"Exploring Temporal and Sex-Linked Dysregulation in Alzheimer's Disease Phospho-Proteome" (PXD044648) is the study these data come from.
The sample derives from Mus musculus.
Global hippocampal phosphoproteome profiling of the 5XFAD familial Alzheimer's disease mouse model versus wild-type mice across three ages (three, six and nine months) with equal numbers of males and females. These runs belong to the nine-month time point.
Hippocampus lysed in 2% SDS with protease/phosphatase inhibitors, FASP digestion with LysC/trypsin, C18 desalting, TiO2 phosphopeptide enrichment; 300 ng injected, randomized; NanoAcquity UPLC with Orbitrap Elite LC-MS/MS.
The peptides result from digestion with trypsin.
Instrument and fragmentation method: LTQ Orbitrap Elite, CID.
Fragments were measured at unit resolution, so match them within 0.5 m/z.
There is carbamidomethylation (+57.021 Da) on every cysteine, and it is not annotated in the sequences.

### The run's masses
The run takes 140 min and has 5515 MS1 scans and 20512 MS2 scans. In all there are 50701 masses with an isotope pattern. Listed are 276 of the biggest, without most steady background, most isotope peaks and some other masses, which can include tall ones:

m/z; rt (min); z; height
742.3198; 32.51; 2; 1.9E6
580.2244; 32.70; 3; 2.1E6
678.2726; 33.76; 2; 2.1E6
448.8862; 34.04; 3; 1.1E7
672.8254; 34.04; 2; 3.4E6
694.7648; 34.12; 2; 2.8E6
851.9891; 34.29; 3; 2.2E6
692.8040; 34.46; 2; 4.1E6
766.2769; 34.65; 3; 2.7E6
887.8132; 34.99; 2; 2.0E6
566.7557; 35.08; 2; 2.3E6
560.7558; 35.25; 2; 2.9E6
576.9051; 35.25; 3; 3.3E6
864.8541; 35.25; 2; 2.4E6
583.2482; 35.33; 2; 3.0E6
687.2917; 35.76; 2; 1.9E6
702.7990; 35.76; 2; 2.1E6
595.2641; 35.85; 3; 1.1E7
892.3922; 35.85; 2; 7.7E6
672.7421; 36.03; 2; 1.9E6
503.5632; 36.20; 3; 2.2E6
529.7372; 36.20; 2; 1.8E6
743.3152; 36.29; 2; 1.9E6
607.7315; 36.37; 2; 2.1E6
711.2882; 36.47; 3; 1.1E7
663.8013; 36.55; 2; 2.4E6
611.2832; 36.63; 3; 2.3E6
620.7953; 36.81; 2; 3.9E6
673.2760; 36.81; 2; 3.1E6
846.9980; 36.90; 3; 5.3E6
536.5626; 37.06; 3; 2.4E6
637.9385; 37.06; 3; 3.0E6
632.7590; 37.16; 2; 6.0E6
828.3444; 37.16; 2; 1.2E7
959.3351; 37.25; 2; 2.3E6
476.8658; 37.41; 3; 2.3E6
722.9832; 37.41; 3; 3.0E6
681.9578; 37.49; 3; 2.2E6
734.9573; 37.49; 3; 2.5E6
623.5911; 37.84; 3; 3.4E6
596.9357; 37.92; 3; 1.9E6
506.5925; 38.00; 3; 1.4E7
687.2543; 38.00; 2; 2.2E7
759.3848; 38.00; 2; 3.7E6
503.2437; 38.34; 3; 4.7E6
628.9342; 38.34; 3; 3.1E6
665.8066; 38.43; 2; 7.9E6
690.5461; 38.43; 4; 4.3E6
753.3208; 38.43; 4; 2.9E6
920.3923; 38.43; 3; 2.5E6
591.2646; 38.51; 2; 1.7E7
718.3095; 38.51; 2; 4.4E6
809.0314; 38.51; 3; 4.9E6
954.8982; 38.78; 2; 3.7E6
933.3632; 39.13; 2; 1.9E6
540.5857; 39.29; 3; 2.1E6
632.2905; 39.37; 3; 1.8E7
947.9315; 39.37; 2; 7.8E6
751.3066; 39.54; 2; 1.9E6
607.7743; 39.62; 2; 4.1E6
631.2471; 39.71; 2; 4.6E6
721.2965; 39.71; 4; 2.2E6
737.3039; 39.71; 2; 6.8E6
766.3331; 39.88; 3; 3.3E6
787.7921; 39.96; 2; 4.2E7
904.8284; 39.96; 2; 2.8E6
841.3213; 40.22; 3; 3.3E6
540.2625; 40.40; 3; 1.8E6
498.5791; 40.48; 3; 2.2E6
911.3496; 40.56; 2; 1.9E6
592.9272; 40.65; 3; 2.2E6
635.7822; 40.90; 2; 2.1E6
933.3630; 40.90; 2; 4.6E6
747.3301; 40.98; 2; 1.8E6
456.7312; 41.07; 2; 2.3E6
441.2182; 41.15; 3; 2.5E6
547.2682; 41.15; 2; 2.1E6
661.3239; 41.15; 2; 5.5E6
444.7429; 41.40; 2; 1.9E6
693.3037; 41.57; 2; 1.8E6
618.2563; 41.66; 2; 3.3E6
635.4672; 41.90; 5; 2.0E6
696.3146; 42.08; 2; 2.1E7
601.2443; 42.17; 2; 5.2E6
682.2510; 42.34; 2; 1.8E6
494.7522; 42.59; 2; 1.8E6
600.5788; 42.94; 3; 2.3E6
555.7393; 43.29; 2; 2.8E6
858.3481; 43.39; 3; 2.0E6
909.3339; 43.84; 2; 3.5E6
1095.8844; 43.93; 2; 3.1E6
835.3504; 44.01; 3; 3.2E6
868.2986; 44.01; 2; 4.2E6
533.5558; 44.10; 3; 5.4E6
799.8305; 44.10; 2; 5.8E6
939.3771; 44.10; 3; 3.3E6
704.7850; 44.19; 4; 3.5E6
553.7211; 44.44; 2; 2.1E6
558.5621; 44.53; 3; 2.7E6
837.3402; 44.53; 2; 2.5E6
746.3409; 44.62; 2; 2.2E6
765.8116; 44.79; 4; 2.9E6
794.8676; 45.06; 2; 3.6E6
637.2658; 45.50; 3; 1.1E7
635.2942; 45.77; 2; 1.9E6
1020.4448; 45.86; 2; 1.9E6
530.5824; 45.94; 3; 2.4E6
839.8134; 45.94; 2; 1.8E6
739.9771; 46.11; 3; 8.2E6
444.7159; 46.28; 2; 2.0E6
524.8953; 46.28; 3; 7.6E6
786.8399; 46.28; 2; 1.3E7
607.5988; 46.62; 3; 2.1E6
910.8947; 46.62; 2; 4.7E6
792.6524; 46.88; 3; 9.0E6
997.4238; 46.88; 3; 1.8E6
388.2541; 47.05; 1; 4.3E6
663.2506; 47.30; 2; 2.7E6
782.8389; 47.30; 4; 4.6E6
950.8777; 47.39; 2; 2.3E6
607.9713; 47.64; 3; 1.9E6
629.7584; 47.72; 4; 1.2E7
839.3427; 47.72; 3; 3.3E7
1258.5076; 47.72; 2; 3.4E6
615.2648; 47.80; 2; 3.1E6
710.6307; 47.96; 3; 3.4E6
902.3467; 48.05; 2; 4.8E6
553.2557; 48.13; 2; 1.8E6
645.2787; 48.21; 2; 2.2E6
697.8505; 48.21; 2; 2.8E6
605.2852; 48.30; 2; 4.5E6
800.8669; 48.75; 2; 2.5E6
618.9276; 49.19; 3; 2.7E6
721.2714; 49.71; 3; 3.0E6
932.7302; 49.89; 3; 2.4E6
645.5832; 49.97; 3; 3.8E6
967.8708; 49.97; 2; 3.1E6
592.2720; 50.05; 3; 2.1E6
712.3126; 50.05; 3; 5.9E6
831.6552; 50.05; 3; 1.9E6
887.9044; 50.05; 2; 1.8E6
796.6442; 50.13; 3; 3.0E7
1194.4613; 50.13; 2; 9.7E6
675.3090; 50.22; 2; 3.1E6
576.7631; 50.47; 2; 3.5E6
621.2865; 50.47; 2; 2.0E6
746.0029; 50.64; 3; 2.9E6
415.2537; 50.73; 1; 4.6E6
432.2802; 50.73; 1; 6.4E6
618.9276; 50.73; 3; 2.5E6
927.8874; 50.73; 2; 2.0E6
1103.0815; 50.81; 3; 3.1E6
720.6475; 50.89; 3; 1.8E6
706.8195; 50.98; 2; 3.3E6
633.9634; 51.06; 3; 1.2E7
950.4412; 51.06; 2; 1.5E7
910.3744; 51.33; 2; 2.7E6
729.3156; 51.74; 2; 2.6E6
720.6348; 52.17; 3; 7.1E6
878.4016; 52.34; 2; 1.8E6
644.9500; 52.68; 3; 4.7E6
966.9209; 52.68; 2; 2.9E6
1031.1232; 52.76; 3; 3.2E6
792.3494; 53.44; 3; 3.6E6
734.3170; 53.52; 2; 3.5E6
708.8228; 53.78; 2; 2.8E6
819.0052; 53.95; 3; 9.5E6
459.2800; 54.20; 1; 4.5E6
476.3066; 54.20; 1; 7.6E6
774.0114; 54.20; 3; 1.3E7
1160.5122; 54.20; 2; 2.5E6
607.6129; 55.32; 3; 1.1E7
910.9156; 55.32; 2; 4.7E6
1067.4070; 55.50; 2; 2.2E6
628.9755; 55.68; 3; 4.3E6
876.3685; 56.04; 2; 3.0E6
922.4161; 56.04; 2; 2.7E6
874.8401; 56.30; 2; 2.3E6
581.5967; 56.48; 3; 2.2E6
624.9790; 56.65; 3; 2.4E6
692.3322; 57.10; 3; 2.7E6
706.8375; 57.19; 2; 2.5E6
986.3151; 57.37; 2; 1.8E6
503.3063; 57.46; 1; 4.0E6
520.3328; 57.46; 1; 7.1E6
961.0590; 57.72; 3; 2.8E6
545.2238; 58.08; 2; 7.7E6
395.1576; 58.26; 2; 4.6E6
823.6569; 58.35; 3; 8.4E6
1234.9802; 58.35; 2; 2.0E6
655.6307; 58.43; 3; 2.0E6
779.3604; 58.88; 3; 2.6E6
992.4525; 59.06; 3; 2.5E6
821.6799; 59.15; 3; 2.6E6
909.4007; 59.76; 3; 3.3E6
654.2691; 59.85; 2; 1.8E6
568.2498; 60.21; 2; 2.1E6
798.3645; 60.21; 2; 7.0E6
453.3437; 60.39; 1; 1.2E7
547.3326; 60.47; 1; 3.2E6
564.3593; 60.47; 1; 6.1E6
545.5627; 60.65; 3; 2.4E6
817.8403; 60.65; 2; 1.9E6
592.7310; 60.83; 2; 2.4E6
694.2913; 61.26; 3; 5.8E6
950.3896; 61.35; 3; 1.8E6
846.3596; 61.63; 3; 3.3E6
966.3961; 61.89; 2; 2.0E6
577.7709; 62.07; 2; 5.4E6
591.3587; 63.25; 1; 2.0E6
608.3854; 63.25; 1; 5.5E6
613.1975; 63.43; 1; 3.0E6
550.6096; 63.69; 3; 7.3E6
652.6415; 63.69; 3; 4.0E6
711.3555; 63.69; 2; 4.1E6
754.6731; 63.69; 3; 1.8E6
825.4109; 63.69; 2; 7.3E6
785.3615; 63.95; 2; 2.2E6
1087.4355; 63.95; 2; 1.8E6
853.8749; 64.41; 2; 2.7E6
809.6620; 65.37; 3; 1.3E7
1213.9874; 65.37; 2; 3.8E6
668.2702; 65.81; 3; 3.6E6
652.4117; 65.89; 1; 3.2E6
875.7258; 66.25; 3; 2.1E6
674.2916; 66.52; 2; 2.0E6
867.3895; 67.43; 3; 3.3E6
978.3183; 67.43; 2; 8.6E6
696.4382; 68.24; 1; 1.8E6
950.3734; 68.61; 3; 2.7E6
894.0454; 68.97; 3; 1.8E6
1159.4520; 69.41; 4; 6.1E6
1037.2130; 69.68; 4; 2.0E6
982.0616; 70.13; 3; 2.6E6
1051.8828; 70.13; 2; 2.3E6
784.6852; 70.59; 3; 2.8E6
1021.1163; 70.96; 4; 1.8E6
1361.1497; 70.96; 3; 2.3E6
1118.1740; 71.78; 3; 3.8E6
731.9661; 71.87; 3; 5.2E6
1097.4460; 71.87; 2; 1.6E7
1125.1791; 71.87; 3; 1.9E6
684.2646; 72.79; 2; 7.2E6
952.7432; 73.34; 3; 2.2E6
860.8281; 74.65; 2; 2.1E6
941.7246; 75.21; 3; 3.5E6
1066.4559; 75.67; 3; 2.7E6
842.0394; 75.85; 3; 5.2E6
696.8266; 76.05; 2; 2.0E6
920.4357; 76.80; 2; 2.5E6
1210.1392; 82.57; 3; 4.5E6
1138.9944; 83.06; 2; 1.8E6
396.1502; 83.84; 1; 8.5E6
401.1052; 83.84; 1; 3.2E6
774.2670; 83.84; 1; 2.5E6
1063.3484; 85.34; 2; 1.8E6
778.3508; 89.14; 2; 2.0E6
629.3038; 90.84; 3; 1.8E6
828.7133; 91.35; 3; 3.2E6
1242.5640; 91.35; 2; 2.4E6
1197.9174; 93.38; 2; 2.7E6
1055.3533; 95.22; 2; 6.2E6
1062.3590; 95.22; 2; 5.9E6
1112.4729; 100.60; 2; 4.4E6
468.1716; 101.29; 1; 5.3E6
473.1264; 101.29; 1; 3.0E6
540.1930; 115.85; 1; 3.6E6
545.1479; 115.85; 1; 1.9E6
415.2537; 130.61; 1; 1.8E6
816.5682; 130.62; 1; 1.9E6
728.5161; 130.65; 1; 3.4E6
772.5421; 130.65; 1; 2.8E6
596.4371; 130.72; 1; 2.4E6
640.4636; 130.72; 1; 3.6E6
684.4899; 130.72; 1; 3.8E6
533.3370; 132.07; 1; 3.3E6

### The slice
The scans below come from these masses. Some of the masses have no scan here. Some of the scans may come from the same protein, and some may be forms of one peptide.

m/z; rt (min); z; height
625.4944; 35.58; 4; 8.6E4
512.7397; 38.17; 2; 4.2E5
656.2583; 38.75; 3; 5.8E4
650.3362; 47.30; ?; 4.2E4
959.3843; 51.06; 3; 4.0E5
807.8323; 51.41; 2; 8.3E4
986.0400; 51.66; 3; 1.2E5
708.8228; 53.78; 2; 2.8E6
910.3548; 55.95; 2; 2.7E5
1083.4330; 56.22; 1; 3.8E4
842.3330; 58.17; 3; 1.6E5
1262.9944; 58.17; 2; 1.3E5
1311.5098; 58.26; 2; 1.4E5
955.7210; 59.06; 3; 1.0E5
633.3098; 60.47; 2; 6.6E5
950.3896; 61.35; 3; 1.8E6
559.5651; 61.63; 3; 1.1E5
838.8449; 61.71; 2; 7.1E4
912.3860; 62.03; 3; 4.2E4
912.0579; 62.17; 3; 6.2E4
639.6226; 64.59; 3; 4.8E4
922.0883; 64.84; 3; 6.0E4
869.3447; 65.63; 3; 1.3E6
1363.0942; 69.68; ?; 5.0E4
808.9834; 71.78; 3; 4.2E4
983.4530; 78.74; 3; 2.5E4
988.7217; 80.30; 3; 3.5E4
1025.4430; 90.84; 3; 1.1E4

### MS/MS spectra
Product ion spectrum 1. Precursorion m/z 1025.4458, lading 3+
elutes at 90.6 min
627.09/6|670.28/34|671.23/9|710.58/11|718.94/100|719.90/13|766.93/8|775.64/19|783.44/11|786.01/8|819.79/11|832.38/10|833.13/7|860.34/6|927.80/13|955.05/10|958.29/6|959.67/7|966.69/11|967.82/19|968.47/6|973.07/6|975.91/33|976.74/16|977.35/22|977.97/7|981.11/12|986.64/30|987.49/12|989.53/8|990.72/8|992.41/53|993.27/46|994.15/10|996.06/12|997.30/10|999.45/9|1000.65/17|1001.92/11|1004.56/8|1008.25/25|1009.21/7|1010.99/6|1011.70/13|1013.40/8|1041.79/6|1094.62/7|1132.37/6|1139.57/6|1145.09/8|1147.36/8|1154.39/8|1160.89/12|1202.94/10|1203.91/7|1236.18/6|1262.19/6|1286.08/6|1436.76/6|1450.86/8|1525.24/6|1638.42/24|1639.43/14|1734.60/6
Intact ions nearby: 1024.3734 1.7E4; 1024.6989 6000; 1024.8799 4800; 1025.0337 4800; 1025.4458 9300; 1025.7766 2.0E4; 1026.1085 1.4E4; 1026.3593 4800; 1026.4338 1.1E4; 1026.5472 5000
Ranked matches:
  CYDS[+79.9663]PPSS[+79.9663]PEMNIPSLNNQLPVDAIR | likely
  CYDSPPS[+79.9663]S[+79.9663]PEMNIPSLNNQLPVDAIR | long shot
  CYDS[+79.9663]PPS[+79.9663]SPEMNIPSLNNQLPVDAIR | long shot
Peaks accounted for (best match):
670.28 → y6
783.44 → y7
1139.57 → y10
1436.76 → y13
718.94 → y13^2
775.64 → y14^2
832.38 → y15^2
1010.99 → y18^2
1094.62 → y19^2
1525.24 → b12
1638.42 → b13
968.47 → b16^2
1450.86 → b25^2
1001.92 → y18-H2O^2
1262.19 → b10-H2O
819.79 → b13^2 or b14-H3PO4^2
1202.94 → b20^2 or b21-H3PO4^2
992.41 → prec-H3PO4^3
671.23 → y6 13C
1639.43 → b13 13C

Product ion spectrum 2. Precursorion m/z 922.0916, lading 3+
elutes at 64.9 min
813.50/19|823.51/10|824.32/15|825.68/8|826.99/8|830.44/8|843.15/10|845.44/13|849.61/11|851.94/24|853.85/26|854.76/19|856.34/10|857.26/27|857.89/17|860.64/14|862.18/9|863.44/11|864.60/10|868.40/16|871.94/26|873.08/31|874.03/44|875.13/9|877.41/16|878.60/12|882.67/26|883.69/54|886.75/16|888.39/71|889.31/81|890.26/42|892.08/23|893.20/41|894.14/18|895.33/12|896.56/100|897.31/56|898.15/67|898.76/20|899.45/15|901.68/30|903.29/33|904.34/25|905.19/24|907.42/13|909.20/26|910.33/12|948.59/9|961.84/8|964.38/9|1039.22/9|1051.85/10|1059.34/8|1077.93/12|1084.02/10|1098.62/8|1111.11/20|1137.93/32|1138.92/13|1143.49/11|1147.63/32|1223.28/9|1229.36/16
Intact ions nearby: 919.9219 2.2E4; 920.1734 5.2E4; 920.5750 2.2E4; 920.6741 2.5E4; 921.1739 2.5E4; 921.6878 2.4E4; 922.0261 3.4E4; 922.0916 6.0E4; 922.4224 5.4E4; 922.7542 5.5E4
Ranked matches: no confident match

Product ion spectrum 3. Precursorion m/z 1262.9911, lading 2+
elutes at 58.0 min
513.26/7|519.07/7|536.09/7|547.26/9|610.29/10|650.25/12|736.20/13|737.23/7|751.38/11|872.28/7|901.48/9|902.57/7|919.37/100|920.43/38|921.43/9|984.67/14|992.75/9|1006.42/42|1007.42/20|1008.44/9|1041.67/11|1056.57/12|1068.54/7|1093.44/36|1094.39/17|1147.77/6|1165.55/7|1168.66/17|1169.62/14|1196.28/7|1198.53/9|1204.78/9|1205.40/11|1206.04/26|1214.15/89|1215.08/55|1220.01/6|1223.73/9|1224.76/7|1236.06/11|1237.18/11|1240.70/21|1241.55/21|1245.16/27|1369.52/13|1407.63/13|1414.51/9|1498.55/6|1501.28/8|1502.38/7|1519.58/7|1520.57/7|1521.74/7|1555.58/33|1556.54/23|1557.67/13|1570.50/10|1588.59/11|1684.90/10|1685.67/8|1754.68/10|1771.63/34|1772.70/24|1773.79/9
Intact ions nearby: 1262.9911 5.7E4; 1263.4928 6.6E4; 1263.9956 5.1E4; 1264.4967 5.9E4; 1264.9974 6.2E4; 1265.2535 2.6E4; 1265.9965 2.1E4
Ranked matches:
  ETCS[+79.9663]PVSEGEEFSSPATNTCGAK | very likely
  ET[+79.9663]CSPVSEGEEFSSPATNTCGAK | long shot
Peaks accounted for (best match):
536.09 → y5
650.25 → y6
751.38 → y7
919.37 → y9
1006.42 → y10
1093.44 → y11
547.26 → y11^2
1369.52 → y13
1498.55 → y14
1555.58 → y15
1771.63 → y17
984.67 → y19^2
1147.77 → y21^2
1198.53 → y22^2
1519.58 → b13
519.07 → y5-NH3
1754.68 → y17-NH3
736.20 → b6-H2O
872.28 → b8-H3PO4
1414.51 → b12-H2O
1588.59 → b14-H2O
1214.15 → prec-H3PO4^2
737.23 → b6-H2O 13C
920.43 → y9 13C
1007.42 → y10 13C
1094.39 → y11 13C
1520.57 → b13 13C
1556.54 → y15 13C
1772.70 → y17 13C

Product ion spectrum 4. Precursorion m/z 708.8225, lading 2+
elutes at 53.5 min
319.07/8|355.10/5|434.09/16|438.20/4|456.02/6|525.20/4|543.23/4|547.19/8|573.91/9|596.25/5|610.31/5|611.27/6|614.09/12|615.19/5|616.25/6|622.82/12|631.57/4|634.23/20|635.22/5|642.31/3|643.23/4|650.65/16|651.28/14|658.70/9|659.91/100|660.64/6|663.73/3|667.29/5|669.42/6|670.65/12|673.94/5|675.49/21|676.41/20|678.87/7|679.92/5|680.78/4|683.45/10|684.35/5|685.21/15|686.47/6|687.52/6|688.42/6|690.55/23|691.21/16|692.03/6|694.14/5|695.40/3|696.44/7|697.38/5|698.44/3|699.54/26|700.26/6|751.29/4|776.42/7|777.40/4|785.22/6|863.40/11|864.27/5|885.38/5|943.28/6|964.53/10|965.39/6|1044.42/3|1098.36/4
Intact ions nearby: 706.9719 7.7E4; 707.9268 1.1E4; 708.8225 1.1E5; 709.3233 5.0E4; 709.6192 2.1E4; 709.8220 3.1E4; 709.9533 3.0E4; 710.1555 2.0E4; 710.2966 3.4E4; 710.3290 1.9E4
Ranked matches:
  TAS[+79.9663]LTSAASIDGSR | toss-up
  TASLTS[+79.9663]AASIDGSR | long shot
  TASLT[+79.9663]SAASIDGSR | long shot
Peaks accounted for (best match):
319.07 → y3
434.09 → y4
547.19 → y5
634.23 → y6
776.42 → y8
863.40 → y9
964.53 → y10
622.82 → y12^2
658.70 → y13^2
1098.36 → b11
616.25 → y6-H2O
573.91 → y12-H3PO4^2
355.10 → b4-H3PO4
456.02 → b5-H3PO4
543.23 → b6-H3PO4
694.14 → b7-H2O
685.21 → b8-H3PO4
885.38 → b10-H3PO4
659.91 → prec-H3PO4^2
699.54 → prec-H2O^2
635.22 → y6 13C
777.40 → y8 13C
864.27 → y9 13C

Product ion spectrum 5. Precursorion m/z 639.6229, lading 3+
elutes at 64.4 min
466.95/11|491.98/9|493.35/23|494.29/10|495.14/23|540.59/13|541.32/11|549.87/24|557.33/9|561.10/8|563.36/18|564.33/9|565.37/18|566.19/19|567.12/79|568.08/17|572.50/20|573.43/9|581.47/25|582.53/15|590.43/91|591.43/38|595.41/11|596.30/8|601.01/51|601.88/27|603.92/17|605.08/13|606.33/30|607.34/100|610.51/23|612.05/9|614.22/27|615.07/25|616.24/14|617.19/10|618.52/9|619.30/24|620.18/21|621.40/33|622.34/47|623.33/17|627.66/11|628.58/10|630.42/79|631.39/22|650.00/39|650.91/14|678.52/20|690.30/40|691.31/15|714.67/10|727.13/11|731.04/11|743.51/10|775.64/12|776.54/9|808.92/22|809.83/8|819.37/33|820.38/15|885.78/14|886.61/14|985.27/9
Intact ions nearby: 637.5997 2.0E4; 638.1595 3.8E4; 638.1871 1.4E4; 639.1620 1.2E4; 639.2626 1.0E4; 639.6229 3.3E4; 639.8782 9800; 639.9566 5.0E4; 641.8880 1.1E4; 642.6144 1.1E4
Ranked matches:
  ISS[+79.9663]PPGPPGDLEDEEGLK | very likely
  IS[+79.9663]SPPGPPGDLEDEEGLK | long shot
Peaks accounted for (best match):
690.30 → y6
819.37 → y7
650.00 → y12^2
678.52 → y13^2
775.64 → y15^2
619.30 → b6
985.27 → b10
493.35 → b10^2
549.87 → b11^2
614.22 → b12^2
565.37 → b12-H3PO4^2
607.34 → prec-H3PO4^3
691.31 → y6 13C
820.38 → y7 13C

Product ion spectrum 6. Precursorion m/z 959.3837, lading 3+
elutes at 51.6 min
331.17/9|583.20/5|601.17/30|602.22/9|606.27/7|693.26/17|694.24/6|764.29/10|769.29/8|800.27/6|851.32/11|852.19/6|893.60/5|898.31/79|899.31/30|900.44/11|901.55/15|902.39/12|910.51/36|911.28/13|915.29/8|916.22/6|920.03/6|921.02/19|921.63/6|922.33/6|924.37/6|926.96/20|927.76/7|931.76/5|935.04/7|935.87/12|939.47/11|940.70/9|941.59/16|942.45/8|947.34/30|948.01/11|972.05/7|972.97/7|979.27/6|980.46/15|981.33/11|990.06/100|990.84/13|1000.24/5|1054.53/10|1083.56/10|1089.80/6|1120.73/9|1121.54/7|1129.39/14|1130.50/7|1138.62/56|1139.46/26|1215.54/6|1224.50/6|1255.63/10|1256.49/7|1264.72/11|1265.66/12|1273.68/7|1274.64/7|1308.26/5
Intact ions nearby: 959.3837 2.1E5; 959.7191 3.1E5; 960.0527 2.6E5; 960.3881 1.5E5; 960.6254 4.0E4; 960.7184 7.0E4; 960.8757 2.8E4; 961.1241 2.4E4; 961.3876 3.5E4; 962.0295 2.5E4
Ranked matches:
  EAAEAEPAEPS[+79.9663]S[+79.9663]PAAEAEGASASSTSSPK | very likely
Peaks accounted for:
331.17 → y3
606.27 → y6
693.26 → y7
764.29 → y8
851.32 → y9
922.33 → y10
979.27 → y11
941.59 → y19^2
990.06 → y20^2
1054.53 → y21^2
1138.62 → y23^2
601.17 → b6
769.29 → b8
898.31 → b9
1273.68 → b26^2
1129.39 → y23-H2O^2
583.20 → b6-H2O
800.27 → b16-H3PO4^2
1083.56 → b22-H2O^2
1224.50 → b26-H3PO4^2
1264.72 → b26-H2O^2
926.96 → prec-H3PO4^3
602.22 → b6 13C
694.24 → y7 13C
852.19 → y9 13C
899.31 → b9 13C

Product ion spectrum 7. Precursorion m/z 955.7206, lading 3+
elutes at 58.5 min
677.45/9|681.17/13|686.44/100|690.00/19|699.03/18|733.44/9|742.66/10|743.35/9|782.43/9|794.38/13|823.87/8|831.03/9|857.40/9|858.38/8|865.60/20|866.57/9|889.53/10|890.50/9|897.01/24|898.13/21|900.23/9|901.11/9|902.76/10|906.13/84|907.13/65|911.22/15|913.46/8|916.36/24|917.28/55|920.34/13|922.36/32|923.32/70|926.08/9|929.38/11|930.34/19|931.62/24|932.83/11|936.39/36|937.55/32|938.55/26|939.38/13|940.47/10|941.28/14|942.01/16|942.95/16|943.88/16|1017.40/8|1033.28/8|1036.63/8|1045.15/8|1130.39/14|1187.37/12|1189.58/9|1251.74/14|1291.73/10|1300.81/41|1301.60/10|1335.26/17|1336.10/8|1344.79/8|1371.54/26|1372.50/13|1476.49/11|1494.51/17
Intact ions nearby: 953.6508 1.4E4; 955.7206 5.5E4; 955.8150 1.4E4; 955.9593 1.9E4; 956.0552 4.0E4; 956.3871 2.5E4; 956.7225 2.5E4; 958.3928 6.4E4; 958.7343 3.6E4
Ranked matches:
  SRTLS[+79.9663]QS[+79.9663]SESGTLPSGPPGHTM[+15.9949]EVSC | long shot
  S[+79.9663]RTLS[+79.9663]QSSESGTLPSGPPGHTM[+15.9949]EVSC | long shot
  S[+79.9663]RTLSQS[+79.9663]SESGTLPSGPPGHTM[+15.9949]EVSC | long shot
  SRT[+79.9663]LS[+79.9663]QSSESGTLPSGPPGHTM[+15.9949]EVSC | long shot
Peaks accounted for (best match):
936.39 → y8
1033.28 → y9
1130.39 → y10
1187.37 → y11
1371.54 → y13
686.44 → y13^2
865.60 → y17^2
920.34 → b7
1494.51 → b13
917.28 → b17^2
1300.81 → b24^2
699.03 → b13-H3PO4^2
916.36 → b18-H3PO4^2
923.32 → prec-H3PO4^3
1372.50 → y13 13C

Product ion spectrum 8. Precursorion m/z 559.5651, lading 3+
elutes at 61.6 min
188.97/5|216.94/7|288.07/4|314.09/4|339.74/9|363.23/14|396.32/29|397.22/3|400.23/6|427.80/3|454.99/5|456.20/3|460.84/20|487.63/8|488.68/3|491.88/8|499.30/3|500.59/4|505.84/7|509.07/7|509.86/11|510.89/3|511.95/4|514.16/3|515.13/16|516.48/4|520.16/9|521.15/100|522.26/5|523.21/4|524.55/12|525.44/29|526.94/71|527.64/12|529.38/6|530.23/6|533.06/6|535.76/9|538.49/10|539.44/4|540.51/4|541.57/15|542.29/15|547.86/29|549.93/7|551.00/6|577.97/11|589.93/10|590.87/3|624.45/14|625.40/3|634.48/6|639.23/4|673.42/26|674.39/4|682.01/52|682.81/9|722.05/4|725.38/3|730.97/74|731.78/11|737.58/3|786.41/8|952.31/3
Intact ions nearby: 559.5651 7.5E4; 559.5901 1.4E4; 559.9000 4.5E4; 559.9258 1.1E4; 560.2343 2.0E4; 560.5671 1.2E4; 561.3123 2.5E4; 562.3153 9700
Ranked matches:
  DTDS[+79.9663]EEEIREAFR | near certain
Peaks accounted for:
339.74 → y5^2
396.32 → y6^2
460.84 → y7^2
525.44 → y8^2
589.93 → y9^2
673.42 → y10^2
730.97 → y11^2
521.15 → y12^3
216.94 → b2
499.30 → b4
624.45 → y10-H3PO4^2
682.01 → y11-H3PO4^2
314.09 → b3-H2O
530.23 → b5-H3PO4
529.38 → b9-H3PO4^2
526.94 → prec-H3PO4^3

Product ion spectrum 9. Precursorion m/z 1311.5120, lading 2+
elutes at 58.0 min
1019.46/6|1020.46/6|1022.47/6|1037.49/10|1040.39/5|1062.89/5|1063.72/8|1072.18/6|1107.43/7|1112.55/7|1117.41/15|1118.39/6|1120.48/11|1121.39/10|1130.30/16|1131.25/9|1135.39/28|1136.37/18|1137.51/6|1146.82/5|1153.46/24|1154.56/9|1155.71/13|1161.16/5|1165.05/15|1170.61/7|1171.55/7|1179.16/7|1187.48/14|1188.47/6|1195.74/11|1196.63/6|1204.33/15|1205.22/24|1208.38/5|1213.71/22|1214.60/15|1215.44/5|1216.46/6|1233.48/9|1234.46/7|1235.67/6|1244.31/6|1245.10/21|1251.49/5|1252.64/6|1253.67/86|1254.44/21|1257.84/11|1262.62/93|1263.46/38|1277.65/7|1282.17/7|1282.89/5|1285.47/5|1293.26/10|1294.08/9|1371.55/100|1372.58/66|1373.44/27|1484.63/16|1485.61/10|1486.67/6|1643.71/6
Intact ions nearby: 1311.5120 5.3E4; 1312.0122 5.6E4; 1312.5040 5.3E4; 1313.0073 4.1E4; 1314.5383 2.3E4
Ranked matches:
  TLSQS[+79.9663]SES[+79.9663]GTLPSGPPGHTM[+15.9949]EVSC | long shot
  TLSQSS[+79.9663]ES[+79.9663]GTLPSGPPGHTM[+15.9949]EVSC | long shot
  TLSQS[+79.9663]S[+79.9663]ESGTLPSGPPGHTM[+15.9949]EVSC | long shot
  TLS[+79.9663]QSSES[+79.9663]GTLPSGPPGHTM[+15.9949]EVSC | long shot
Peaks accounted for (best match):
1187.48 → y11
1371.55 → y13
1484.63 → y14
1204.33 → y22^2
1251.49 → b11
1040.39 → b10-H3PO4
1153.46 → b11-H3PO4
1233.48 → b11-H2O
1130.30 → y10 or b22-H3PO4^2
1262.62 → prec-H3PO4^2
1154.56 → b11-H3PO4 13C
1188.47 → y11 13C
1372.58 → y13 13C
1485.61 → y14 13C

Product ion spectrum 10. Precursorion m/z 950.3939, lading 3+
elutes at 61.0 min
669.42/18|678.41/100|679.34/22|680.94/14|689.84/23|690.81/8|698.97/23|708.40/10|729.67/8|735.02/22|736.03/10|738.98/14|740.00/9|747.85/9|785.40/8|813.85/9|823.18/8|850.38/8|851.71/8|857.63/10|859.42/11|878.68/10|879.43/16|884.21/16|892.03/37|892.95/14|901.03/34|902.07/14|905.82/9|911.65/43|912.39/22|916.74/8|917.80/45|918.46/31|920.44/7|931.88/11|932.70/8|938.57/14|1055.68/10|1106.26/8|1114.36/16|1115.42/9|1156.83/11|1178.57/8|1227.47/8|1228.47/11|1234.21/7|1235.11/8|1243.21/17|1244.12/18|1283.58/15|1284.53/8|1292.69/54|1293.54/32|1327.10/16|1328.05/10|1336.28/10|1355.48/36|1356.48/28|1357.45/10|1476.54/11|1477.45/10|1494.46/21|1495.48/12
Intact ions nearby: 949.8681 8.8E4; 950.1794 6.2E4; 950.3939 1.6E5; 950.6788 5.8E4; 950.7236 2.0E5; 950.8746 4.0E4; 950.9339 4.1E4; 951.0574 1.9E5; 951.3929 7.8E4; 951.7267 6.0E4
Ranked matches:
  SRTLS[+79.9663]QSS[+79.9663]ESGTLPSGPPGHTMEVSC | long shot
  SRTLS[+79.9663]QS[+79.9663]SESGTLPSGPPGHTMEVSC | long shot
  SRTLSQS[+79.9663]S[+79.9663]ESGTLPSGPPGHTMEVSC | long shot
  S[+79.9663]RTLSQSS[+79.9663]ESGTLPSGPPGHTMEVSC | long shot
Peaks accounted for (best match):
920.44 → y8
1114.36 → y10
1355.48 → y13
678.41 → y13^2
735.02 → y14^2
785.40 → y15^2
813.85 → y16^2
857.63 → y17^2
1494.46 → b13
747.85 → b13^2
1178.57 → b22^2
1243.21 → b23^2
1292.69 → b24^2
1336.28 → b25^2
698.97 → b13-H3PO4^2
859.42 → b16-H2O^2
1234.21 → b23-H2O^2
1327.10 → b25-H2O^2
916.74 → b17^2 or b18-H3PO4^2
1283.58 → b24-H2O^2 or b12-H3PO4
917.80 → prec-H3PO4^3
1115.42 → y10 13C
1356.48 → y13 13C
1495.48 → b13 13C

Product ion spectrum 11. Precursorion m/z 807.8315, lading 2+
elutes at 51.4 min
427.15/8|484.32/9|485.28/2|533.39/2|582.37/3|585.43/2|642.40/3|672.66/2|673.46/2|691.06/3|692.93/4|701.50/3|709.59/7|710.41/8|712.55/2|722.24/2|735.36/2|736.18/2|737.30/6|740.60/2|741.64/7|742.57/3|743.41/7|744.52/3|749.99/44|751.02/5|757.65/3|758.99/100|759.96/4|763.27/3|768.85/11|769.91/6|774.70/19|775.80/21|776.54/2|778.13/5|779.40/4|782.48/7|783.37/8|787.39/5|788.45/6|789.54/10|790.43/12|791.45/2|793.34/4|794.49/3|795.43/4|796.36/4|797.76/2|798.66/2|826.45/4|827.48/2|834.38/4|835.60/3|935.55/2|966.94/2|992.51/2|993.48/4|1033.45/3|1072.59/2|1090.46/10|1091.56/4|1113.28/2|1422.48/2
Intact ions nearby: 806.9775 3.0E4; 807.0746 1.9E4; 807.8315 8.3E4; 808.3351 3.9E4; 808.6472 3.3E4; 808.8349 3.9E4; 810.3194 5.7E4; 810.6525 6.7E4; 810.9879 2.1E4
Ranked matches:
  GDNAS[+79.9663]PS[+79.9663]PSGTPLVR | very likely
Peaks accounted for:
484.32 → y4
585.43 → y5
642.40 → y6
826.45 → y8
993.48 → y9
1090.46 → y10
779.40 → y14^2
992.51 → y10-H3PO4
1072.59 → y10-H2O
427.15 → b5-H3PO4
691.06 → b7-H3PO4
788.45 → b8-H3PO4
1033.45 → b11-H3PO4
1113.28 → b11-H2O
1422.48 → b14-H2O
758.99 → prec-H3PO4^2
485.28 → y4 13C
827.48 → y8 13C
1091.56 → y10 13C

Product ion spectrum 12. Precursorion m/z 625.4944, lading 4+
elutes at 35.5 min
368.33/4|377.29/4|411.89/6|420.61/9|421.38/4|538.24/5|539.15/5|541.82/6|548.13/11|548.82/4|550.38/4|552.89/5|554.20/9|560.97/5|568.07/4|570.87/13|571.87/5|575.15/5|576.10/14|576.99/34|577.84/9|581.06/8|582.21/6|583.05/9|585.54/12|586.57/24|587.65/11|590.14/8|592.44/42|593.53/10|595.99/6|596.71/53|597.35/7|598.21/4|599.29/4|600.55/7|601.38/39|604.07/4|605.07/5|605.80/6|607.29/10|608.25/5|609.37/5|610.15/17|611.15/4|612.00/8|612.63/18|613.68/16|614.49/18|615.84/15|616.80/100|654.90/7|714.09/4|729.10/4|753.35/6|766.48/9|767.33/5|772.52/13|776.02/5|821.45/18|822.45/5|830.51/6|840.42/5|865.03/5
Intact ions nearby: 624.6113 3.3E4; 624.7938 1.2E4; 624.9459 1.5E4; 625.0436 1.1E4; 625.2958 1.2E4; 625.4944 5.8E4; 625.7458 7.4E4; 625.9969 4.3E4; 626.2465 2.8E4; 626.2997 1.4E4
Ranked matches: no reliable match

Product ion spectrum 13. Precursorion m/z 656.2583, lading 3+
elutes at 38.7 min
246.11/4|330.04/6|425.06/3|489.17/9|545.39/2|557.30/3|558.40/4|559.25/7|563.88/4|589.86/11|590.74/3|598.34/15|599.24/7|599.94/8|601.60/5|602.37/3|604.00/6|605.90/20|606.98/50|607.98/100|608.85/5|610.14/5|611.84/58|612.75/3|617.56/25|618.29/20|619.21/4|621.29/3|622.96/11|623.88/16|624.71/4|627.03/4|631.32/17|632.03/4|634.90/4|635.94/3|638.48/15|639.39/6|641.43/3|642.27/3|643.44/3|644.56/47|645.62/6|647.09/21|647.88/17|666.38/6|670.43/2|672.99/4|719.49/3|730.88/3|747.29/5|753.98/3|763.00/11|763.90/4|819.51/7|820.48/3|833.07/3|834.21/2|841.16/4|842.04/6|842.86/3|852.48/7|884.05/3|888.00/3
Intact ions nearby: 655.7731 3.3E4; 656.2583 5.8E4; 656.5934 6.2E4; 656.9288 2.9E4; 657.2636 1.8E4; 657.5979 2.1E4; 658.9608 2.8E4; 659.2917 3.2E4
Ranked matches:
  EAELSHPSS[+79.9663]DSEENEAR | toss-up
  EAELSHPS[+79.9663]SDSEENEAR | long shot
  EAELSHPSSDS[+79.9663]EENEAR | long shot
Peaks accounted for (best match):
246.11 → y2
489.17 → y4
618.29 → y5
747.29 → y6
763.00 → y13^2
589.86 → y15^3
330.04 → b3
623.88 → prec-H3PO4^3
619.21 → y5 13C

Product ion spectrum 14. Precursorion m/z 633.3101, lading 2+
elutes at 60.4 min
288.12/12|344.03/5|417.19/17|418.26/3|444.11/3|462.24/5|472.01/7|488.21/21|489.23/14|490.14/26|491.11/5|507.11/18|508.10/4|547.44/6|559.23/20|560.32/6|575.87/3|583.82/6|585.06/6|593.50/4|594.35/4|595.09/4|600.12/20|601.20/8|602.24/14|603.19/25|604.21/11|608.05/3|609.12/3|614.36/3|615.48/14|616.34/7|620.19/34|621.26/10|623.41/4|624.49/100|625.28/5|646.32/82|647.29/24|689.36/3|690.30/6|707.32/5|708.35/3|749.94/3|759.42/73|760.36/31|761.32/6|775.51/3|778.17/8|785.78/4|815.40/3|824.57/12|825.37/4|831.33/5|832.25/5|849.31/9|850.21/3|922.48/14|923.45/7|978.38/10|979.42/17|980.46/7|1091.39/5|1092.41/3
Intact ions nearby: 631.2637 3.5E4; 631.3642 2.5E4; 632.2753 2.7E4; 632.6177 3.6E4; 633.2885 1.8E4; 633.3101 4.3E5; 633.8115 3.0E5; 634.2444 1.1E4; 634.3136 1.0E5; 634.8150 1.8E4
Ranked matches:
  DGNGYISAAELR | near certain
Peaks accounted for:
288.12 → y2
417.19 → y3
488.21 → y4
559.23 → y5
646.32 → y6
759.42 → y7
922.48 → y8
979.42 → y9
575.87 → y11^2
344.03 → b4
507.11 → b5
620.19 → b6
707.32 → b7
778.17 → b8
849.31 → b9
978.38 → b10
1091.39 → b11
602.24 → b6-H2O
603.19 → b6-NH3
690.30 → b7-NH3
831.33 → b9-H2O
832.25 → b9-NH3
490.14 → b5-NH3 or y9^2
624.49 → prec-H2O^2
418.26 → y3 13C
508.10 → b5 13C
560.32 → y5 13C
604.21 → b6-NH3 13C
621.26 → b6 13C
647.29 → y6 13C
708.35 → b7 13C
760.36 → y7 13C
850.21 → b9 13C
923.45 → y8 13C
980.46 → y9 13C
1092.41 → b11 13C

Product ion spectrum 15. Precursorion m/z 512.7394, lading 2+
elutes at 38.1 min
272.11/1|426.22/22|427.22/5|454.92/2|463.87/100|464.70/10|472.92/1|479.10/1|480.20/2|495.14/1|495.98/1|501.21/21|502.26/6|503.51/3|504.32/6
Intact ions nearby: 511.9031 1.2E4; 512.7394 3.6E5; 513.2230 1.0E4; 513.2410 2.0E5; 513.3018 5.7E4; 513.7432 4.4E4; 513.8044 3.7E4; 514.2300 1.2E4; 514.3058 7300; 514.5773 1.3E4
Ranked matches:
  RQFS[+79.9663]PGPR | very likely
Peaks accounted for:
426.22 → y4
501.21 → b4-H3PO4
463.87 → prec-H3PO4^2
427.22 → y4 13C
502.26 → b4-H3PO4 13C

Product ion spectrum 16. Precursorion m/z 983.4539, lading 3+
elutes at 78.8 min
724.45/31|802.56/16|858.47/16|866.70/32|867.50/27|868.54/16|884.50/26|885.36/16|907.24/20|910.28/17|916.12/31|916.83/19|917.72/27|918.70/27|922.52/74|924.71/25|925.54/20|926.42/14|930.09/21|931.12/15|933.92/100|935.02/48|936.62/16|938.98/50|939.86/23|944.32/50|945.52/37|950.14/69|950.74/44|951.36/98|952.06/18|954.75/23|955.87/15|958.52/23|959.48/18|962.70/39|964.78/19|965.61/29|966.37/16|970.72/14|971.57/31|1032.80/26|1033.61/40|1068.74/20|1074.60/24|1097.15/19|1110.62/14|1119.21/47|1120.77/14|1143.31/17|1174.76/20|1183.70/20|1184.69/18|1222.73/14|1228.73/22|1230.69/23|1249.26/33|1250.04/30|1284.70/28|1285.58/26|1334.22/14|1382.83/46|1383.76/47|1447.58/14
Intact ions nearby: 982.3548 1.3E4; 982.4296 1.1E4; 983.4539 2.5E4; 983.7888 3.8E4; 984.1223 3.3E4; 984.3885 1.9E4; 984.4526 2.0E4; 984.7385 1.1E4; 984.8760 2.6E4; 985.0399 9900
Ranked matches:
  SPPVAMETASTGMAAVPDALDHS[+79.9663]PSSTLK | toss-up
  SPPVAMETASTGMAAVPDALDHSPS[+79.9663]STLK | long shot
  SPPVAMETASTGMAAVPDALDHSPSS[+79.9663]TLK | long shot
  SPPVAMETASTGMAAVPDALDHSPSST[+79.9663]LK | long shot
Peaks accounted for (best match):
1447.58 → y13
724.45 → y13^2
910.28 → y17^2
938.98 → y18^2
1068.74 → y21^2
1119.21 → y22^2
1183.70 → y23^2
1249.26 → y24^2
1284.70 → y25^2
1334.22 → y26^2
1382.83 → y27^2
884.50 → b9
971.57 → b10
950.74 → prec-H3PO4^3
885.36 → b9 13C

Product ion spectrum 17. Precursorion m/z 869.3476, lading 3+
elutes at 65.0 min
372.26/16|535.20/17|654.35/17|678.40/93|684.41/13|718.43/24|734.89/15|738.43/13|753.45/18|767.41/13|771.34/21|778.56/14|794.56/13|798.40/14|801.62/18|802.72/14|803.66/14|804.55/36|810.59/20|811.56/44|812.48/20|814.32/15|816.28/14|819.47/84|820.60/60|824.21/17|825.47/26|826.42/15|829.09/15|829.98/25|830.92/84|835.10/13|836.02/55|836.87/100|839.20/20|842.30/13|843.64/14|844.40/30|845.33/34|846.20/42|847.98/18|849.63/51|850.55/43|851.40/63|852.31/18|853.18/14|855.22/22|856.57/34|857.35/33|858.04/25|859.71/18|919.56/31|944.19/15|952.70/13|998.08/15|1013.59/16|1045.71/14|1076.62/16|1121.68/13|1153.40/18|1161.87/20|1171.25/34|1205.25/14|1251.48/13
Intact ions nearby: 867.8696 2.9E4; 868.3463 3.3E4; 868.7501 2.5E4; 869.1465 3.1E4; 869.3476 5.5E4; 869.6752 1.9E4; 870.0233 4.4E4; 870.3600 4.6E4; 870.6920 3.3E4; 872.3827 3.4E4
Ranked matches:
  TLS[+79.9663]QS[+79.9663]SESGTLPSGPPGHTMEVSC | long shot
  TLS[+79.9663]QSS[+79.9663]ESGTLPSGPPGHTMEVSC | long shot
  T[+79.9663]LSQS[+79.9663]SESGTLPSGPPGHTMEVSC | long shot
  T[+79.9663]LS[+79.9663]QSSESGTLPSGPPGHTMEVSC | long shot
Peaks accounted for (best match):
678.40 → y13^2
734.89 → y14^2
814.32 → y16^2
1251.48 → b11
718.43 → b13^2
1121.68 → b21^2
1153.40 → b11-H3PO4 or y11-H2O
1171.25 → b22^2 or y11
836.87 → prec-H3PO4^3

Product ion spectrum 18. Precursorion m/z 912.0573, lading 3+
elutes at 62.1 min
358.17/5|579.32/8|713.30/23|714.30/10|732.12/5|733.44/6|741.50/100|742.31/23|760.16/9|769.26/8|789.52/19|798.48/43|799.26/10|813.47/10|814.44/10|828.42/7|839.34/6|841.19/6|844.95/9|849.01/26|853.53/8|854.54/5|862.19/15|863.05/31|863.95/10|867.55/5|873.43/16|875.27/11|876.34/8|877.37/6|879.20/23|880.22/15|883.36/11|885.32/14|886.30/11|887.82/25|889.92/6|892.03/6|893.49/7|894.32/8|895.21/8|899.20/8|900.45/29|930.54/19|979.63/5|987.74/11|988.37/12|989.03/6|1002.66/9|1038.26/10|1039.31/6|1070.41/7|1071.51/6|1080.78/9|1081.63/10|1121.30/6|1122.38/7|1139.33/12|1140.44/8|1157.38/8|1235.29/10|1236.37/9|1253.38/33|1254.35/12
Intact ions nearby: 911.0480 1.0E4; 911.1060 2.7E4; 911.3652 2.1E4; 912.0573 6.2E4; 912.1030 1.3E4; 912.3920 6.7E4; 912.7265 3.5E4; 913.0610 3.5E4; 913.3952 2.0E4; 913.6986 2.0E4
Ranked matches:
  NDQDTWDYTNPNLSGQGDPGSNPNK | near certain
Peaks accounted for:
358.17 → y3
713.30 → y7
828.42 → y8
885.32 → y9
1070.41 → y11
1157.38 → y12
579.32 → y12^2
741.50 → y15^2
798.48 → y16^2
849.01 → y17^2
930.54 → y18^2
988.37 → y19^2
1080.78 → y20^2
760.16 → b6
875.27 → b7
1038.26 → b8
1139.33 → b9
1253.38 → b10
1121.30 → b9-H2O
789.52 → b13^2 or y16-H2O^2
714.30 → y7 13C
876.34 → b7 13C
1039.31 → b8 13C
1254.35 → b10 13C

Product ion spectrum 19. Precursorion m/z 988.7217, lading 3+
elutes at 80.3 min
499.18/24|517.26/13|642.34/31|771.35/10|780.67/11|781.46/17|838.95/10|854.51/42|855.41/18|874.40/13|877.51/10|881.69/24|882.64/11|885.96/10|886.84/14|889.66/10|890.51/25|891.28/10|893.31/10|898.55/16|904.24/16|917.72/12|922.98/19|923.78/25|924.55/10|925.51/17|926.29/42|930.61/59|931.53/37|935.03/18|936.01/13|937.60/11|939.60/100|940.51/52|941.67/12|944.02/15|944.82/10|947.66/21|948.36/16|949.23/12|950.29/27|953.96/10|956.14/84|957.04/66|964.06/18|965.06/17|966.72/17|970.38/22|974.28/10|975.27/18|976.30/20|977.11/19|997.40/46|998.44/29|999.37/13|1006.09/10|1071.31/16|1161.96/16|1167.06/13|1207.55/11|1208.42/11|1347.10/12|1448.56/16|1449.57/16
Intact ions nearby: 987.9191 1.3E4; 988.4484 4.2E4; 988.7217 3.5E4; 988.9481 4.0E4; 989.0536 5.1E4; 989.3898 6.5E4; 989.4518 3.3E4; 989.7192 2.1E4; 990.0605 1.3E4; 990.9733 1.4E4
Ranked matches:
  SSTCS[+79.9663]S[+79.9663]GEDSVFSHEPLPEEPCLPR | long shot
  SS[+79.9663]TCS[+79.9663]SGEDSVFSHEPLPEEPCLPR | long shot
  SS[+79.9663]TCSS[+79.9663]GEDSVFSHEPLPEEPCLPR | long shot
  S[+79.9663]STCS[+79.9663]SGEDSVFSHEPLPEEPCLPR | long shot
Peaks accounted for (best match):
642.34 → y5
771.35 → y6
997.40 → y8
1207.55 → y10
780.67 → y13^2
854.51 → y14^2
904.24 → y15^2
947.66 → y16^2
930.61 → y23^3
1071.31 → b9
1161.96 → b20^2
998.44 → y8 13C

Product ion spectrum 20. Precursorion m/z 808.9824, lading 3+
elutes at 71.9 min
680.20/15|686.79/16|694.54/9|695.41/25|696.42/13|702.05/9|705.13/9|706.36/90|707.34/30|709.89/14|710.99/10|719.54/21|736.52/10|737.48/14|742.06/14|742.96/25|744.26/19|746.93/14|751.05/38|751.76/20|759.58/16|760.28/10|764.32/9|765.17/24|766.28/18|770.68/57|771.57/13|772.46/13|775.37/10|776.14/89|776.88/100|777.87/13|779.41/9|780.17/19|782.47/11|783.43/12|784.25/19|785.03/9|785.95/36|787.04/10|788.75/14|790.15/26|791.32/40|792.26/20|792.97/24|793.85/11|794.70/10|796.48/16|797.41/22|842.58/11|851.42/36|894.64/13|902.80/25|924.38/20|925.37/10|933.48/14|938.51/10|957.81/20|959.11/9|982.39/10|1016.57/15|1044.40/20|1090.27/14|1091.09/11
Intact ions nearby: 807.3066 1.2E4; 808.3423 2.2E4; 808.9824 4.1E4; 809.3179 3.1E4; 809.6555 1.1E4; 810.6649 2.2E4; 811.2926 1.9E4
Ranked matches:
  LM[+15.9949]DDNDS[+79.9663]ENNQESMPSLSFR | toss-up
Peaks accounted for:
706.36 → y6
924.38 → y8
686.79 → b11^2
751.05 → b12^2
785.95 → b13-H2O^2
851.42 → b14-H2O^2
776.14 → prec-H3PO4^3
707.34 → y6 13C
925.37 → y8 13C

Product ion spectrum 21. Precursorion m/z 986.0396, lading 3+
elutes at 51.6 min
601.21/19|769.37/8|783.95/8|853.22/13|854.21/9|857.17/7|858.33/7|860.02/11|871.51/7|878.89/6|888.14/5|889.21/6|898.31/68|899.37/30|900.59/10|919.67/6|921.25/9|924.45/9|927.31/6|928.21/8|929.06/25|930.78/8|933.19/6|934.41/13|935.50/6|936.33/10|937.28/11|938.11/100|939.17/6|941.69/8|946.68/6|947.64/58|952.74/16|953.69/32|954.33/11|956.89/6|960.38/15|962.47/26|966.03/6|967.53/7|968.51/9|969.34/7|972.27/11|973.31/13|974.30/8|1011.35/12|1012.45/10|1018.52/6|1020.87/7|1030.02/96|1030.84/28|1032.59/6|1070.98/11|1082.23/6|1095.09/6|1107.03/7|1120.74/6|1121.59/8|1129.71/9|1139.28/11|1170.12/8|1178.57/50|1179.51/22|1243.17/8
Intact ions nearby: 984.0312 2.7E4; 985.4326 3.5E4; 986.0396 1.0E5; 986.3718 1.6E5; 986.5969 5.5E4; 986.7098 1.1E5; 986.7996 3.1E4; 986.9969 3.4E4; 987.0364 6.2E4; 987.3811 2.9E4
Ranked matches:
  EAAEAEPAEPSS[+79.9663]PAAEAEGASAS[+79.9663]STSS[+79.9663]PK | long shot
  EAAEAEPAEPSS[+79.9663]PAAEAEGASASS[+79.9663]TSS[+79.9663]PK | long shot
  EAAEAEPAEPSS[+79.9663]PAAEAEGASASSTS[+79.9663]S[+79.9663]PK | long shot
  EAAEAEPAEPSS[+79.9663]PAAEAEGAS[+79.9663]ASSTSS[+79.9663]PK | long shot
Peaks accounted for (best match):
853.22 → y7
1011.35 → y9
1139.28 → y11
1030.02 → y20^2
1178.57 → y23^2
601.21 → b6
769.37 → b8
898.31 → b9
973.31 → b20^2
924.45 → b20-H3PO4^2 or y8
938.11 → b19^2 or y18^2
953.69 → prec-H3PO4^3
899.37 → b9 13C
1012.45 → y9 13C

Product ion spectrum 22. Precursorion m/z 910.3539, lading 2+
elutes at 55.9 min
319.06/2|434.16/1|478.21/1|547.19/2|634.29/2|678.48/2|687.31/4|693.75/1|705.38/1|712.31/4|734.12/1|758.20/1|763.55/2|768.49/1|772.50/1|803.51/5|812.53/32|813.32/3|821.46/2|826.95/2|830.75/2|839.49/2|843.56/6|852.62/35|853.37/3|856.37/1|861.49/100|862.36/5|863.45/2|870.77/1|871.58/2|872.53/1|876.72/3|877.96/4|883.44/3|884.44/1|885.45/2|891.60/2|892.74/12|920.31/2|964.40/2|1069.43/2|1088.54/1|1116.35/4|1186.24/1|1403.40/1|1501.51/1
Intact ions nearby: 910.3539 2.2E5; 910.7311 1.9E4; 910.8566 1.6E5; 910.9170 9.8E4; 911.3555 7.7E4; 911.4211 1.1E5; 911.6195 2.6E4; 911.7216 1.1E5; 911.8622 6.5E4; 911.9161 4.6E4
Ranked matches: unknown

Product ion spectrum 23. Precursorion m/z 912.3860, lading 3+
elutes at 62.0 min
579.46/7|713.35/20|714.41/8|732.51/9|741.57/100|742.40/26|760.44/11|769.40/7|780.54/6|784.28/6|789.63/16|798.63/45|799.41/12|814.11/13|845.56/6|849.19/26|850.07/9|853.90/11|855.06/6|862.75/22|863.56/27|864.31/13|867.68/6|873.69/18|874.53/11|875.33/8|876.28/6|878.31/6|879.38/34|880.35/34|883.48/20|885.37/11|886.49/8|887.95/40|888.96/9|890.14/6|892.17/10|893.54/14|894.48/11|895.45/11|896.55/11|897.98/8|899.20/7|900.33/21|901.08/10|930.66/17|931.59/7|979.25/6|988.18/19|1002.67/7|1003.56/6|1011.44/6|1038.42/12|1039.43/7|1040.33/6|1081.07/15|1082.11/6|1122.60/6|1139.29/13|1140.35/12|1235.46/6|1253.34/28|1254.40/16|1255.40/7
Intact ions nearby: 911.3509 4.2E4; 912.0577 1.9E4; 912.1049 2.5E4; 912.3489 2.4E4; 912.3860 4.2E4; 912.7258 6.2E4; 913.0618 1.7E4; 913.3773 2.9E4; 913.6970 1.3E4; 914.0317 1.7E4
Ranked matches:
  NDQDTWDYTNPNLSGQGDPGSNPNK selected as M+1 | long shot
  NDQDTWDYTNPNLSGQ[+0.9840]GDPGSNPNK | long shot
  NDQDTWDYTNPN[+0.9840]LSGQGDPGSNPNK | long shot
  NDQDTWDYTN[+0.9840]PNLSGQGDPGSNPNK | long shot
Peaks accounted for (best match):
713.35 → y7
885.37 → y9
579.46 → y12^2
741.57 → y15^2
798.63 → y16^2
849.19 → y17^2
930.66 → y18^2
988.18 → y19^2
1081.07 → y20^2
1038.42 → b8
1139.29 → b9
1011.44 → b18^2
1235.46 → b10-H2O
1253.34 → b10 or y23^2
714.41 → y7 13C
1039.43 → b8 13C
1140.35 → b9 13C

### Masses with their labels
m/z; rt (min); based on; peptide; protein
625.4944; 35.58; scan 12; unassigned; -
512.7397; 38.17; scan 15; RQFS[+79.9663]PGPR; Nbea
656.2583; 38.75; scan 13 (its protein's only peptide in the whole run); EAELSHPSS[+79.9663]DSEENEAR (site uncertain); Trpm3 (rests on one peptide)
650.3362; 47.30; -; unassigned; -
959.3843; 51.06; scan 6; EAAEAEPAEPS[+79.9663]S[+79.9663]PAAEAEGASASSTSSPK; Marcks
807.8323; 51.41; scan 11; GDNAS[+79.9663]PS[+79.9663]PSGTPLVR; Skic2
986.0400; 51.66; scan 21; EAAEAEPAEPSS[+79.9663]PAAEAEGASAS[+79.9663]STSS[+79.9663]PK (only a guess); Marcks, if the peptide is right
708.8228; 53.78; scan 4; TAS[+79.9663]LTSAASIDGSR (site uncertain); Ndrg2
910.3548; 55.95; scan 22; unassigned; -
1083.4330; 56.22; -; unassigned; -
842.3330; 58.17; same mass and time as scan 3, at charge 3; ETCS[+79.9663]PVSEGEEFSSPATNTCGAK (site uncertain); Slc7a14
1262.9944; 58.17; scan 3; ETCS[+79.9663]PVSEGEEFSSPATNTCGAK (site uncertain); Slc7a14
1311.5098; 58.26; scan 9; TLSQS[+79.9663]SES[+79.9663]GTLPSGPPGHTM[+15.9949]EVSC (only a guess); Ndrg2, if the peptide is right
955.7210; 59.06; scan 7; SRTLS[+79.9663]QS[+79.9663]SESGTLPSGPPGHTM[+15.9949]EVSC (only a guess); Ndrg2, if the peptide is right
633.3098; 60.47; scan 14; DGNGYISAAELR; Calm1
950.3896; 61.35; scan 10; SRTLS[+79.9663]QSS[+79.9663]ESGTLPSGPPGHTMEVSC (only a guess); Ndrg2, if the peptide is right
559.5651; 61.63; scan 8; DTDS[+79.9663]EEEIREAFR; Calm1 (or a close relative)
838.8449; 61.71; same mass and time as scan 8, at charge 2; DTDS[+79.9663]EEEIREAFR; Calm1 (or a close relative)
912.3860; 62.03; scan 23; NDQDTWDYTNPNLSGQGDPGSNPNK selected as M+1 (only a guess); Hnrnpl, if the peptide is right
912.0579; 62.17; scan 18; NDQDTWDYTNPNLSGQGDPGSNPNK; Hnrnpl
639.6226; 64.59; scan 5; ISS[+79.9663]PPGPPGDLEDEEGLK (site uncertain); Gigyf1
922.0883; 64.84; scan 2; unassigned; -
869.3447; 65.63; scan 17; TLS[+79.9663]QS[+79.9663]SESGTLPSGPPGHTMEVSC (only a guess); Ndrg2, if the peptide is right
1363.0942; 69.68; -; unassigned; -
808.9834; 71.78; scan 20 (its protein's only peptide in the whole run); LM[+15.9949]DDNDS[+79.9663]ENNQESMPSLSFR (uncertain); Kcnd3, if the peptide is right (rests on one peptide)
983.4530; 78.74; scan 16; SPPVAMETASTGMAAVPDALDHS[+79.9663]PSSTLK (site uncertain); Rtn1
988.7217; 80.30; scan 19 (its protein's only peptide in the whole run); SSTCS[+79.9663]S[+79.9663]GEDSVFSHEPLPEEPCLPR (only a guess); Fgfr1, if the peptide is right (rests on one peptide)
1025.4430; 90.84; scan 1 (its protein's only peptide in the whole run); CYDS[+79.9663]PPSS[+79.9663]PEMNIPSLNNQLPVDAIR (site uncertain); Pals2 (rests on one peptide)

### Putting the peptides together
- Scans 8 and 14: 2 peptides of Calmodulin-1 (Calm1, P0DP26). These scans cover residues 79-91 and 96-107 of its 149 residues. 1 of the peptides could also come from a close relative.